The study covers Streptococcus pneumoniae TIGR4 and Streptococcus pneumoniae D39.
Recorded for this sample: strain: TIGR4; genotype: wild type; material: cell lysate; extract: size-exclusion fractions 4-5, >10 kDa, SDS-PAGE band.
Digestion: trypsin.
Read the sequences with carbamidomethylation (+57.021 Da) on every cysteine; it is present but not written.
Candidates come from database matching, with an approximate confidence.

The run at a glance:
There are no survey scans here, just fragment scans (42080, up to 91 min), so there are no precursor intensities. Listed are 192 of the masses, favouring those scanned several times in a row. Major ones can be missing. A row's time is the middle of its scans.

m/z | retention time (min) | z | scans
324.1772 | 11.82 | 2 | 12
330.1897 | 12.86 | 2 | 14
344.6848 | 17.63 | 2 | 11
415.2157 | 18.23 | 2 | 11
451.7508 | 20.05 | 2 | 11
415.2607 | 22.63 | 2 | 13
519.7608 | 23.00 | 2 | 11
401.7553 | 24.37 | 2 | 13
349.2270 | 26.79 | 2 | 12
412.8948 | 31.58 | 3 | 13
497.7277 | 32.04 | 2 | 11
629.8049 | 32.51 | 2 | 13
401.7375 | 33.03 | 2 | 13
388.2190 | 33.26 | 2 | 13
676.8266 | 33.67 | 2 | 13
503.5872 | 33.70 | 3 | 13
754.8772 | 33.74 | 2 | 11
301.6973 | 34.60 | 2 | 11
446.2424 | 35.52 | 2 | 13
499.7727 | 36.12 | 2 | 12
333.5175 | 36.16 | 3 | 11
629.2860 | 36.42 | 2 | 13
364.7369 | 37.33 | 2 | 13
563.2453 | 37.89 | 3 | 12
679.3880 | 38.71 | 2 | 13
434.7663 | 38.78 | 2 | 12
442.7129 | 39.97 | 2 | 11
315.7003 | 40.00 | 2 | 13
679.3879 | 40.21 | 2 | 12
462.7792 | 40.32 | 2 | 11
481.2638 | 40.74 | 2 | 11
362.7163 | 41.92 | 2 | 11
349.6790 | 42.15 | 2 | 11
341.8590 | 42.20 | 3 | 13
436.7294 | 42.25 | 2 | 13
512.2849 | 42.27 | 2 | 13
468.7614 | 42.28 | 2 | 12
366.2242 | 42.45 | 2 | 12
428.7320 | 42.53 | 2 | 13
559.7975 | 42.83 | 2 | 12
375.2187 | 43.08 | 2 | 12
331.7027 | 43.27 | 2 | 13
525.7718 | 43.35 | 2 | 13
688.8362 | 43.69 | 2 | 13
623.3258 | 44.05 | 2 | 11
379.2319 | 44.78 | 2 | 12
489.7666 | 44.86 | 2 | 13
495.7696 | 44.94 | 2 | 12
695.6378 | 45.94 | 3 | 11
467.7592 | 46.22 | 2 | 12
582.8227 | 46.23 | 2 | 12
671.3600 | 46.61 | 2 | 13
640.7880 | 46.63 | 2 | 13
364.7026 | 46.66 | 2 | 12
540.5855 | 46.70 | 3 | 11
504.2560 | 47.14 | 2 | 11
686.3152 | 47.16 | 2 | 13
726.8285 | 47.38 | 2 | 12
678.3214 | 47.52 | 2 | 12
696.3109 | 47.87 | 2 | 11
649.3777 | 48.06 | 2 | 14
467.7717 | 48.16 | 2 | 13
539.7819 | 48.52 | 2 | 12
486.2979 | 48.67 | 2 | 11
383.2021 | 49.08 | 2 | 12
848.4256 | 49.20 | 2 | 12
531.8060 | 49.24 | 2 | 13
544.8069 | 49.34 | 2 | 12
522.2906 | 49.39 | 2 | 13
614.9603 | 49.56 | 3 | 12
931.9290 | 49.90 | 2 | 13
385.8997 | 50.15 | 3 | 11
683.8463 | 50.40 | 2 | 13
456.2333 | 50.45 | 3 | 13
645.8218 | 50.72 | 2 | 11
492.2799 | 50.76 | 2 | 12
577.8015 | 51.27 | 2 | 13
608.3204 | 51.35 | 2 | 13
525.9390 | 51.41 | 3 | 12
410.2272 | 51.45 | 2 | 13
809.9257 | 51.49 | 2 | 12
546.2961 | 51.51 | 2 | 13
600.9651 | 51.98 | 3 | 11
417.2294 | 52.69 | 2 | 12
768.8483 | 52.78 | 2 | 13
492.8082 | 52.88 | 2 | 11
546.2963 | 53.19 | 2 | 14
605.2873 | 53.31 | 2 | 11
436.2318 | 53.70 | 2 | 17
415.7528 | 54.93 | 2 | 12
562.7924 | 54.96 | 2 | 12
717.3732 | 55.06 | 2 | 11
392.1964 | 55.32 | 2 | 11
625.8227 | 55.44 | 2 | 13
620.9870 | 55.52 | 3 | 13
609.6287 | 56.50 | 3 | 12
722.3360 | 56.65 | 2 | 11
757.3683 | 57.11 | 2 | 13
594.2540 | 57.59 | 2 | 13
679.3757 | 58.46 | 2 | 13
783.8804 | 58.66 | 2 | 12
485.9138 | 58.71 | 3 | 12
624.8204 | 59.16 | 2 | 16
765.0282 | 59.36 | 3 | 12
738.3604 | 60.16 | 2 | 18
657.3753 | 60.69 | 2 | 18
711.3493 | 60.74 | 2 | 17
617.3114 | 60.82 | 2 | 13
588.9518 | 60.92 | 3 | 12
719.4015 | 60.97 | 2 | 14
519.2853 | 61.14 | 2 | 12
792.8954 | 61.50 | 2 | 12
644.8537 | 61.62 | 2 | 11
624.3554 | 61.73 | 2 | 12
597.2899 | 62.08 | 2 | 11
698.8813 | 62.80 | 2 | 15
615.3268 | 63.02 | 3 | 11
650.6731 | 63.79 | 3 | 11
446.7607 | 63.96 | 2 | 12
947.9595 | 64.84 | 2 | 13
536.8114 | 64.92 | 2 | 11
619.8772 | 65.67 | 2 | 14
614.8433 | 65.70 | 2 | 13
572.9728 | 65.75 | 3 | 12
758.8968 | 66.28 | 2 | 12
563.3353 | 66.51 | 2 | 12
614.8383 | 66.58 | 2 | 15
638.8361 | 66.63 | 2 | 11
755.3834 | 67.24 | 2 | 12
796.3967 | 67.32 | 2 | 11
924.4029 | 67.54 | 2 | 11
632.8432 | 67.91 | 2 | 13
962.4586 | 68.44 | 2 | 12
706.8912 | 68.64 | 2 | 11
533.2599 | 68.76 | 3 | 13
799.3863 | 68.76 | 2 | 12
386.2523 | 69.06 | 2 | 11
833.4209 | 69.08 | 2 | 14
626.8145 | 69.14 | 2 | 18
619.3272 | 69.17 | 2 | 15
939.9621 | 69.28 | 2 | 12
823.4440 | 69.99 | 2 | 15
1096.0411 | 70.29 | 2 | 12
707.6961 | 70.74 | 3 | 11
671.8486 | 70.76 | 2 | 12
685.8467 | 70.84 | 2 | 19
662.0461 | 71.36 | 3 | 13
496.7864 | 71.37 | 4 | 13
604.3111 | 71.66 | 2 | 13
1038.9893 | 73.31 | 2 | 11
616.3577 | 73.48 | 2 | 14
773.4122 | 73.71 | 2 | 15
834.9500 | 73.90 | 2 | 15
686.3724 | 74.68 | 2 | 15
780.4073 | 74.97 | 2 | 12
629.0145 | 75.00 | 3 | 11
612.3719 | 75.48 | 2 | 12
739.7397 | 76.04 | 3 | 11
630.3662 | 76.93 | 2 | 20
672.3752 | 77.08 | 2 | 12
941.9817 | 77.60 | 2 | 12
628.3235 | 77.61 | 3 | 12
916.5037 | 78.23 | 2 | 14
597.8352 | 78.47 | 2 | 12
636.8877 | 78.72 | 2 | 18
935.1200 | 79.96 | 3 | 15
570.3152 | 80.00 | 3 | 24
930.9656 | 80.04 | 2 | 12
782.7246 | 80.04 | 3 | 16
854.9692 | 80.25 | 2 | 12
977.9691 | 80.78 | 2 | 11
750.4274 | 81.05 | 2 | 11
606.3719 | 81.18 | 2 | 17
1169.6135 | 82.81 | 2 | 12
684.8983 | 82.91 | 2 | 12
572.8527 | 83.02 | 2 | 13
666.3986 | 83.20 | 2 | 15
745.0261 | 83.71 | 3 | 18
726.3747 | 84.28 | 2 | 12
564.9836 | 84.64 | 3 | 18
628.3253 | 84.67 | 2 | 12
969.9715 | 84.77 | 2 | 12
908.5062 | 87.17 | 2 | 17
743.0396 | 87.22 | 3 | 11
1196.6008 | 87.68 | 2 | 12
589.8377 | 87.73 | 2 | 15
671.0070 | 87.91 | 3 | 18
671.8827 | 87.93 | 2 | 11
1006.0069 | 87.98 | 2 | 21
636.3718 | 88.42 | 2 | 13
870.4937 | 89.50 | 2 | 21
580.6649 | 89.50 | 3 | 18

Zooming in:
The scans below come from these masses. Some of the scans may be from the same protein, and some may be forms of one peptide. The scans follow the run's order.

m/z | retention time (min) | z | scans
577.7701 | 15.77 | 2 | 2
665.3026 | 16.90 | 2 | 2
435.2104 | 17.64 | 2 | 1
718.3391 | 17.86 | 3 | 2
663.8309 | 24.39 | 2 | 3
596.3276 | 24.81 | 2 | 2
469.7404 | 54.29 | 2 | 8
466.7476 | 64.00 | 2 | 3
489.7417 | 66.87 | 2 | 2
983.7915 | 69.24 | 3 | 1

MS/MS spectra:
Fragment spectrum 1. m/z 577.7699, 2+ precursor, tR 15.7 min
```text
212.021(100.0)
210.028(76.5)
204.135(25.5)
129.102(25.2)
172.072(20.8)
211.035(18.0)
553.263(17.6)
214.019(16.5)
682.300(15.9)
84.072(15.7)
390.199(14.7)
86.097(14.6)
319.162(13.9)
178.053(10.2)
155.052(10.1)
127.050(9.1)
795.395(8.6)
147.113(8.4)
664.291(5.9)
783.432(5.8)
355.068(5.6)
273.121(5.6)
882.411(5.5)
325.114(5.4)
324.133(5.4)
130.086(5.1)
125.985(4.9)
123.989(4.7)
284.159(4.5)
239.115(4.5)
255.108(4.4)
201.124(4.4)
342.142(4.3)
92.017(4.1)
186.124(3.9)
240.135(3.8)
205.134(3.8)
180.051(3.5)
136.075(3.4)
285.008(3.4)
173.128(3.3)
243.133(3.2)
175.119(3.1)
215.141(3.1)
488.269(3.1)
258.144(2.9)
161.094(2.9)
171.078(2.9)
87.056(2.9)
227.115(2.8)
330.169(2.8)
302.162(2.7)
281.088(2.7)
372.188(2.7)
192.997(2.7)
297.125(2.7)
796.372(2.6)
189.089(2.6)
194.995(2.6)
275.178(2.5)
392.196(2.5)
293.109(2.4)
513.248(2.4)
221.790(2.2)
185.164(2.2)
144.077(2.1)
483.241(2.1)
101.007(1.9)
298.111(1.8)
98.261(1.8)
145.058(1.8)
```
Annotation: 86.097 is imm. L/I | 87.056 is imm. N | 129.102 is y1-H2O+ | 130.086 is y1-NH3+ | 136.075 is imm. Y | 144.077 is a2+ | 147.113 is y1+ | 172.072 is b2+ | 186.124 is y2-H2O+ | 204.135 is y2+ | 255.108 is b3-H2O+ | 273.121 is b3+ | 319.162 is y3+ | 330.169 is internal SIE | 342.142 is b4-H2O+ | 372.188 is y4-H2O+ | 390.199 is y4+ | 483.241 is y9-H2O++ | 553.263 is y5+ | 664.291 is y6-H2O+ | 682.300 is y6+ | 795.395 is y7+ | 882.411 is y8+
Top candidate: GNTSIEYADGK
Estimated confidence: 0.99
Source protein: Serine protease, subtilase family (SP_0641, A0A0H2UP55)

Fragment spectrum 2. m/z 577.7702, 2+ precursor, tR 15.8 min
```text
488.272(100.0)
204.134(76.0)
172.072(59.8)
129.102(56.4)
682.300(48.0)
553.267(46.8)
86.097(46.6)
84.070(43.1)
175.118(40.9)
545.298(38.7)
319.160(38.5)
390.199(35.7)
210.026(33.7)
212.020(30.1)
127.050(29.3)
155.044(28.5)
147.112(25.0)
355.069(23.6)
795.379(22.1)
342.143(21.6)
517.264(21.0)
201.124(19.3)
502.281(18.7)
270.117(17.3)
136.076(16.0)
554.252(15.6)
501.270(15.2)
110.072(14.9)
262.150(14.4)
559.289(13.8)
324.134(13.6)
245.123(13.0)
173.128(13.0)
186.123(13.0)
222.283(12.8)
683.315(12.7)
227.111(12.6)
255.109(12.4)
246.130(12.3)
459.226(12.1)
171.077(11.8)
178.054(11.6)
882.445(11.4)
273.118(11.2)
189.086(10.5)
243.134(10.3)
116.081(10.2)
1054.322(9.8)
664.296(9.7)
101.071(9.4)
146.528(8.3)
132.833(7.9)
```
Same precursor as scan 1 and at about the same time. Recurring here: scan 1's b3+, y1+, y2+, y3+, y4+, y5+, y6+ and y7+.
Annotation: 86.097 is imm. L/I | 129.102 is y1-H2O+ | 136.076 is imm. Y | 147.112 is y1+ | 155.044 is b2-NH3+ | 171.077 is internal TS-H2O | 172.072 is b2+ | 173.128 is internal SI-CO | 186.123 is y2-H2O+ | 189.086 is internal TS | 201.124 is internal SI | 204.134 is y2+ | 243.134 is internal IE | 245.123 is a3+ | 255.109 is b3-H2O+ | 273.118 is b3+ | 319.160 is y3+ | 342.143 is b4-H2O+ | 390.199 is y4+ | 553.267 is y5+ | 664.296 is y6-H2O+ | 682.300 is y6+ | 795.379 is y7+
Top candidate: GNTSIEYADGK
Estimated confidence: 0.99
Source protein: Serine protease, subtilase family (SP_0641, A0A0H2UP55)

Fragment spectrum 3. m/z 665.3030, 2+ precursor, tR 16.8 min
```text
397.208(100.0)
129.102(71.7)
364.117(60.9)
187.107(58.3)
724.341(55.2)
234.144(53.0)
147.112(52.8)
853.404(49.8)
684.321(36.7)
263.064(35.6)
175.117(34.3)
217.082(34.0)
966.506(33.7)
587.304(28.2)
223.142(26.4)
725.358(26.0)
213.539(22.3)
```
Annotation: 129.102 is y1-H2O+ | 147.112 is y1+ | 217.082 is b2+ | 234.144 is y2+ | 364.117 is b3+ | 397.208 is y3+ | 853.404 is y8+
Top candidate: TDM(ox)LEGNGVYSK
Estimated confidence: 0.99
Source protein: Serine protease, subtilase family (SP_0641, A0A0H2UP55)

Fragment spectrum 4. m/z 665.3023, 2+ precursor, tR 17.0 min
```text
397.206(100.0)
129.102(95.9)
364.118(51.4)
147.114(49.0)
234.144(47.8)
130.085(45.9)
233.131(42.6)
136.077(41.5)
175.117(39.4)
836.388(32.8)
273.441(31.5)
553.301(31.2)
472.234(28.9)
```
The same precursor as scan 3 and at about the same time. The peaks in common include scan 3's b3+, y1+, y2+ and y3+.
Annotation: 129.102 is y1-H2O+ | 130.085 is y1-NH3+ | 136.077 is imm. Y | 147.114 is y1+ | 234.144 is y2+ | 364.118 is b3+ | 397.206 is y3+ | 553.301 is y5+ | 836.388 is y8-NH3+
Top candidate: TDM(ox)LEGNGVYSK
Estimated confidence: 0.90
Source protein: Serine protease, subtilase family (SP_0641, A0A0H2UP55)

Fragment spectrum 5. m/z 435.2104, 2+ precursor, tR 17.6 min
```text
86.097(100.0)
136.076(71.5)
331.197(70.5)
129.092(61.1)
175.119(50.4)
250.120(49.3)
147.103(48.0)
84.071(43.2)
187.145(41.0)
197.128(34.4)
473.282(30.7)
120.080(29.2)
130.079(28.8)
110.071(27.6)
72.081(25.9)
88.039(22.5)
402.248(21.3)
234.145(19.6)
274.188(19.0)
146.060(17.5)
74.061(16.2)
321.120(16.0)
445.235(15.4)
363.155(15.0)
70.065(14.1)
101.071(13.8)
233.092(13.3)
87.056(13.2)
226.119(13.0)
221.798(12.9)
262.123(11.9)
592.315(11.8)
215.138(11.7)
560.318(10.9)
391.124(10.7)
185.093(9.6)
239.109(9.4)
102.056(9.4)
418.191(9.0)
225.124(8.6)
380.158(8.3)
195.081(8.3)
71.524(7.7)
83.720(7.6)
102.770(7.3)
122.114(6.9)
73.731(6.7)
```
Annotation: 70.065 is imm. P | 87.056 is a1+ | 120.080 is imm. F | 136.076 is imm. Y | 234.145 is y2+ | 250.120 is a2+ | 331.197 is y3+ | 445.235 is y4+ | 592.315 is y5+
Top candidate: NYFNPSK
Estimated confidence: 0.55
Source protein: Serine protease, subtilase family (SP_0641, A0A0H2UP55), if the peptide is right

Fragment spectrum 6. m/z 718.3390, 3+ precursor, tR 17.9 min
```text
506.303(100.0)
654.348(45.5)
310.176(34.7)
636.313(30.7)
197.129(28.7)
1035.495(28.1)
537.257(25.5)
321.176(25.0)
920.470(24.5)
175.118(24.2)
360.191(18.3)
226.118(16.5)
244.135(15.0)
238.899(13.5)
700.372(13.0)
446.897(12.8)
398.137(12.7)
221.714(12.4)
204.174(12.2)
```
Annotation: 321.176 is y3+ | 537.257 is y5+ | 636.313 is y6+ | 920.470 is y9+ | 1035.495 is y10+
Top candidate: M(ox)NDKGEAIDKDGNLVTDSSK
Estimated confidence: 0.90
Source protein: Serine protease, subtilase family (SP_0641, A0A0H2UP55)

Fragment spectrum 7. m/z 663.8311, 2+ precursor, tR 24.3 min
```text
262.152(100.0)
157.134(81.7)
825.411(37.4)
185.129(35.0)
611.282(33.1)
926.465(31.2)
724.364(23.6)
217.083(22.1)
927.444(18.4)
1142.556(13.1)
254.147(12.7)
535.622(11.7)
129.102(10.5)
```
Annotation: 157.134 is a2+ | 185.129 is b2+ | 217.083 is internal SE | 254.147 is b3-H2O+ | 262.152 is y2+ | 611.282 is y5+ | 724.364 is y6+ | 825.411 is y7+ | 926.465 is y8+
Top candidate: ALSETTIYADSR
Estimated confidence: 0.99
Source protein: Serine protease, subtilase family (SP_0641, A0A0H2UP55)

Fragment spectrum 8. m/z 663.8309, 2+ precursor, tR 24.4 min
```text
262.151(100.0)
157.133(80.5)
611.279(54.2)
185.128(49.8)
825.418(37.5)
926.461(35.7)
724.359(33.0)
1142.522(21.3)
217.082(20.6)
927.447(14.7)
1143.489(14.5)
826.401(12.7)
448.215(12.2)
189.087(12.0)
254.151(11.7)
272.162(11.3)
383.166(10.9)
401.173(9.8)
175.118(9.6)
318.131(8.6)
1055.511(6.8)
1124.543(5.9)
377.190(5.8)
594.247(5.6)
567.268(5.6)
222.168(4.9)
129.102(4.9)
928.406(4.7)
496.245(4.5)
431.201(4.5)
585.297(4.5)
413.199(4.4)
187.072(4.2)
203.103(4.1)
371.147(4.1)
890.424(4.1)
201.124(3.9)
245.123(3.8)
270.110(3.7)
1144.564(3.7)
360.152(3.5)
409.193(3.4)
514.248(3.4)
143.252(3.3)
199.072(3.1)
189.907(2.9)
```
The same precursor as scan 7 and at about the same time. Shared peaks include that scan's b2+, y2+, y5+, y6+, y7+ and y8+.
Annotation: 157.133 is a2+ | 175.118 is y1+ | 185.128 is b2+ | 187.072 is internal AD | 189.087 is internal SE-CO | 199.072 is internal SE-H2O | 201.124 is internal LS | 203.103 is internal TT | 217.082 is internal SE | 245.123 is y2-NH3+ | 254.151 is b3-H2O+ | 262.151 is y2+ | 272.162 is b3+ | 318.131 is internal SET | 360.152 is y3-NH3+ | 448.215 is y4+ | 585.297 is b6-H2O+ | 594.247 is y5-NH3+ | 611.279 is y5+ | 724.359 is y6+ | 825.418 is y7+ | 926.461 is y8+ | 1055.511 is y9+ | 1124.543 is y10-H2O+ | 1142.522 is y10+
Top candidate: ALSETTIYADSR
Estimated confidence: 0.99
Source protein: Serine protease, subtilase family (SP_0641, A0A0H2UP55)

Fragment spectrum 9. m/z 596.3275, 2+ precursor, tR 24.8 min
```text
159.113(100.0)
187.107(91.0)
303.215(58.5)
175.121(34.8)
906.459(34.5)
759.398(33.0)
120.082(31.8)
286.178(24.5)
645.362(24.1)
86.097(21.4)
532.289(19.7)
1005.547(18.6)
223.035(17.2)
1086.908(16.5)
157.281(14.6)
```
Annotation: 86.097 is imm. L/I | 120.082 is imm. F | 159.113 is a2+ | 175.121 is y1+ | 187.107 is b2+ | 286.178 is b3+ | 303.215 is y2+ | 532.289 is y4+ | 645.362 is y5+ | 759.398 is y6+ | 1005.547 is y8+
Top candidate: SVVFNINDKR
Estimated confidence: 0.99
Source protein: Serine protease, subtilase family (SP_0641, A0A0H2UP55)

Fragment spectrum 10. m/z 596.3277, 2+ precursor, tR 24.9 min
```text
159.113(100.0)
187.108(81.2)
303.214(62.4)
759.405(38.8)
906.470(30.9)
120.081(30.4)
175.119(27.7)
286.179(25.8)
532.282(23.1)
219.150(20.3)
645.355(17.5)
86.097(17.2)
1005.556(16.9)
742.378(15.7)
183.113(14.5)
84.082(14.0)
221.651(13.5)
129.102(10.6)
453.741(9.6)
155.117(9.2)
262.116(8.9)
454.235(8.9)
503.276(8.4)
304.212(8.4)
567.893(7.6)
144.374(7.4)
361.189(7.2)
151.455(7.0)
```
Same precursor as scan 9 and at about the same time. Recurring here: scan 9's b2+, b3+, y1+, y2+, y4+, y6+ and y8+.
Annotation: 84.082 is imm. K-NH3 | 86.097 is imm. L/I | 120.081 is imm. F | 159.113 is a2+ | 175.119 is y1+ | 187.108 is b2+ | 262.116 is internal FN | 286.179 is b3+ | 303.214 is y2+ | 361.189 is internal VFN | 453.741 is y7++ | 503.276 is y8++ | 532.282 is y4+ | 742.378 is y6-NH3+ | 759.405 is y6+ | 906.470 is y7+ | 1005.556 is y8+
Top candidate: SVVFNINDKR
Estimated confidence: 0.99
Source protein: Serine protease, subtilase family (SP_0641, A0A0H2UP55)

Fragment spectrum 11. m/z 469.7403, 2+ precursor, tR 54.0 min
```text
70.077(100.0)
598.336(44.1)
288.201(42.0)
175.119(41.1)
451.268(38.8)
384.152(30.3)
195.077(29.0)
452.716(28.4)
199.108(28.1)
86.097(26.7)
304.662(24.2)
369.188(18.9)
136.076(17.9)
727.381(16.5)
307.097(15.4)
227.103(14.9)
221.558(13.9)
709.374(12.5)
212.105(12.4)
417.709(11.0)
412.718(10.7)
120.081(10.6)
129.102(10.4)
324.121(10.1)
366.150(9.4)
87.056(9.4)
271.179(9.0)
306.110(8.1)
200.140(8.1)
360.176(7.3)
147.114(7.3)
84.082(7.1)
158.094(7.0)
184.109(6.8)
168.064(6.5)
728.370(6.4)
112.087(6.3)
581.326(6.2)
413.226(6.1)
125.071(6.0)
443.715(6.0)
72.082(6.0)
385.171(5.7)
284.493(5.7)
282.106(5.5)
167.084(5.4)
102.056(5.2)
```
Annotation: 86.097 is imm. L/I | 87.056 is a1+ | 102.056 is imm. E | 112.087 is imm. R-NH3 | 120.081 is imm. F | 136.076 is imm. Y | 158.094 is y1-NH3+ | 175.119 is y1+ | 184.109 is a2+ | 195.077 is b2-NH3+ | 199.108 is internal PE-CO | 212.105 is b2+ | 227.103 is internal PE | 271.179 is y2-NH3+ | 288.201 is y2+ | 324.121 is b3-NH3+ | 412.718 is y6++ | 451.268 is y3+ | 598.336 is y4+ | 709.374 is y5-H2O+ | 727.381 is y5+
Top candidate: NPEFYLR
Estimated confidence: 0.99
Source protein: Serine protease, subtilase family (SP_0641, A0A0H2UP55)

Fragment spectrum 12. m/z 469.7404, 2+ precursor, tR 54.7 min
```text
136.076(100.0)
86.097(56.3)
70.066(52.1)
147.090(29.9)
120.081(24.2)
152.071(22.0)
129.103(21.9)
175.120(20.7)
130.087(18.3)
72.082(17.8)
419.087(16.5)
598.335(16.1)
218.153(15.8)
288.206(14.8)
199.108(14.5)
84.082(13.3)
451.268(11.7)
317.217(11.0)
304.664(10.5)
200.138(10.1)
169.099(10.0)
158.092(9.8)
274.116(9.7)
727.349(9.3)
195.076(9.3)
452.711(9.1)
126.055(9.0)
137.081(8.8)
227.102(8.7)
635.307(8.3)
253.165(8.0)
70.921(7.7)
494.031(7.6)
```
Same precursor as scan 11. The peaks in common include that scan's y1+, y2+, y3+ and y4+.
Annotation: 70.066 is imm. P | 86.097 is imm. L/I | 120.081 is imm. F | 136.076 is imm. Y | 137.081 is imm. Y isotope | 158.092 is y1-NH3+ | 175.120 is y1+ | 195.076 is b2-NH3+ | 199.108 is internal PE-CO | 227.102 is internal PE | 288.206 is y2+ | 451.268 is y3+ | 598.335 is y4+
Top candidate: NPEFYLR
Estimated confidence: 0.98
Source protein: Serine protease, subtilase family (SP_0641, A0A0H2UP55)

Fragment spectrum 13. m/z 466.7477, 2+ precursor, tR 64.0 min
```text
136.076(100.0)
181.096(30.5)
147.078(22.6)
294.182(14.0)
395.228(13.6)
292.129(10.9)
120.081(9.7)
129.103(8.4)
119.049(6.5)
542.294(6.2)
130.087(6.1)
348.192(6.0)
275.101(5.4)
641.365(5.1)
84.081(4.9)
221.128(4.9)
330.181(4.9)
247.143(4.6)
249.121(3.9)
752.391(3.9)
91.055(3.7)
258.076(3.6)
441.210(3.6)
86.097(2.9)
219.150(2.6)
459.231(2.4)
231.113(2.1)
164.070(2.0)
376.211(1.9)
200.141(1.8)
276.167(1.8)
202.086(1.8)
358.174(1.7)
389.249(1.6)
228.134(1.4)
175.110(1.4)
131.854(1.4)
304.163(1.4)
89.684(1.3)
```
Annotation: 84.081 is imm. K-NH3 | 120.081 is imm. F | 129.103 is y1-H2O+ | 130.087 is y1-NH3+ | 136.076 is imm. Y | 200.141 is internal QV-CO | 219.150 is internal VF-CO | 221.128 is internal FT-CO | 228.134 is internal QV | 231.113 is internal FT-H2O | 247.143 is internal VF | 249.121 is internal FT | 275.101 is b2-NH3+ | 292.129 is b2+ | 294.182 is y2+ | 330.181 is internal VFT-H2O | 348.192 is internal VFT | 376.211 is y6-H2O++ | 395.228 is y3+ | 542.294 is y4+ | 641.365 is y5+ | 752.391 is y6-NH3+
Top candidate: YQVFTFK
Estimated confidence: 0.99
Source protein: Serine protease, subtilase family (SP_0641, A0A0H2UP55)

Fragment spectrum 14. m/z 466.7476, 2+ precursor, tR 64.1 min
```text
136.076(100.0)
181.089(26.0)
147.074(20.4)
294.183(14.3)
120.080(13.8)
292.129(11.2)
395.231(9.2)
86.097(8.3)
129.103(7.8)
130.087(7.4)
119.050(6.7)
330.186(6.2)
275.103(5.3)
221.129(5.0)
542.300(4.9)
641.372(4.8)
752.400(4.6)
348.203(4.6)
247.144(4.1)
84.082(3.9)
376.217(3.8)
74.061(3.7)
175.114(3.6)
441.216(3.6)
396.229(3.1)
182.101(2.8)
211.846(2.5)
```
Same precursor as scan 13 and at about the same time. Shared peaks include scan 13's b2+, y2+, y3+, y4+ and y5+.
Annotation: 74.061 is imm. T | 84.082 is imm. K-NH3 | 120.080 is imm. F | 129.103 is y1-H2O+ | 130.087 is y1-NH3+ | 136.076 is imm. Y | 247.144 is internal VF | 275.103 is b2-NH3+ | 292.129 is b2+ | 294.183 is y2+ | 376.217 is y6-H2O++ | 395.231 is y3+ | 542.300 is y4+ | 641.372 is y5+ | 752.400 is y6-NH3+
Top candidate: YQVFTFK
Estimated confidence: 0.99
Source protein: Serine protease, subtilase family (SP_0641, A0A0H2UP55)

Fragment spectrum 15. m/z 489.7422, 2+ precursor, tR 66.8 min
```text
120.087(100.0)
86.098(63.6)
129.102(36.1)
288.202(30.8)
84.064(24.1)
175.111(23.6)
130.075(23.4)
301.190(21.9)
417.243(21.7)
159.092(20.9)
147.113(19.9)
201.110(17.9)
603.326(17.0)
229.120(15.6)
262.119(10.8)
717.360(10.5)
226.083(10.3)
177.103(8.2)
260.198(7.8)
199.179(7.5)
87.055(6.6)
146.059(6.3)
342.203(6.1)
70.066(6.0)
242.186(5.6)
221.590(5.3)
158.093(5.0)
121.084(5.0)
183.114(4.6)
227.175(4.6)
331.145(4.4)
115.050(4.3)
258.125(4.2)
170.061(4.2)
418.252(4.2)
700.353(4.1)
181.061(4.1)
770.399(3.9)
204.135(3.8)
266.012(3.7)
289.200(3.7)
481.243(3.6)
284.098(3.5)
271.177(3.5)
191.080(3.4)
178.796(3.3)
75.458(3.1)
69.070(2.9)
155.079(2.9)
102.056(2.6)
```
Annotation: 86.098 is imm. L/I | 87.055 is a2+ | 102.056 is imm. E | 115.050 is b2+ | 158.093 is y1-NH3+ | 159.092 is imm. W | 262.119 is b3+ | 271.177 is y2-NH3+ | 288.202 is y2+ | 417.243 is y3+ | 603.326 is y4+ | 700.353 is y5-NH3+ | 717.360 is y5+
Top candidate: GGFNWELR
Estimated confidence: 0.99
Source protein: Serine protease, subtilase family (SP_0641, A0A0H2UP55)

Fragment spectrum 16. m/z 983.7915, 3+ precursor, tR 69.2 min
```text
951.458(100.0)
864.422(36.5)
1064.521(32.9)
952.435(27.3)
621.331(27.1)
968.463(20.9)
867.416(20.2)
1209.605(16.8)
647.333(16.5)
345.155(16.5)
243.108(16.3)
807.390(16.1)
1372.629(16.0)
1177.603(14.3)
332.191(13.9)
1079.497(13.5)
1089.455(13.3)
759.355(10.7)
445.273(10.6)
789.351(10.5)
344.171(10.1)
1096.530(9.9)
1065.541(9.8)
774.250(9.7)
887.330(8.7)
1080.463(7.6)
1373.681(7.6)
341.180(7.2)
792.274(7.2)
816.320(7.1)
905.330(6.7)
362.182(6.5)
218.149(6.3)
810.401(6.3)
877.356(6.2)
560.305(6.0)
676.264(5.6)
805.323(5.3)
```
Annotation: 218.149 is y2+ | 243.108 is b3+ | 332.191 is y3+ | 341.180 is internal PDK | 445.273 is y4+ | 560.305 is y5+ | 647.333 is y6+ | 789.351 is b15++ | 810.401 is y7+ | 867.416 is y8+ | 968.463 is y9+ | 1079.497 is y10-NH3+ | 1096.530 is y10+ | 1209.605 is y11+
Top candidate: ANGFPDKVTDM(ox)DGNVYLQTGYSDLNAK
Estimated confidence: 0.90
Source protein: Serine protease, subtilase family (SP_0641, A0A0H2UP55)

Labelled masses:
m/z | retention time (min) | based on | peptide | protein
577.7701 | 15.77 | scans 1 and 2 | GNTSIEYADGK | Serine protease, subtilase family (A0A0H2UP55)
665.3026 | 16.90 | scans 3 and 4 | TDM(ox)LEGNGVYSK | Serine protease, subtilase family (A0A0H2UP55)
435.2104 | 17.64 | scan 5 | NYFNPSK (uncertain) | Serine protease, subtilase family (A0A0H2UP55), if the peptide is right
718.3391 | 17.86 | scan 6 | M(ox)NDKGEAIDKDGNLVTDSSK | Serine protease, subtilase family (A0A0H2UP55)
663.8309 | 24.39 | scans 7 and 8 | ALSETTIYADSR | Serine protease, subtilase family (A0A0H2UP55)
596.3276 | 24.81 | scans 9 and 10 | SVVFNINDKR | Serine protease, subtilase family (A0A0H2UP55)
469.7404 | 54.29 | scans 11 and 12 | NPEFYLR | Serine protease, subtilase family (A0A0H2UP55)
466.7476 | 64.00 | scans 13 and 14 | YQVFTFK | Serine protease, subtilase family (A0A0H2UP55)
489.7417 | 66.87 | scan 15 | GGFNWELR | Serine protease, subtilase family (A0A0H2UP55)
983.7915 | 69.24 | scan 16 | ANGFPDKVTDM(ox)DGNVYLQTGYSDLNAK | Serine protease, subtilase family (A0A0H2UP55)

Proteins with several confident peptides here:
- Scans 1, 2, 3, 4, 6, 7, 8, 9, 10, 11, 12, 13, 14, 15 and 16: 9 peptides of Serine protease, subtilase family (SP_0641, A0A0H2UP55). These scans cover residues 1619-1630, 1645-1656, 1680-1706, 1763-1769, 1776-1783, 1827-1853 and 1876-1896 of its 2140 residues. Scan 5 may belong here too.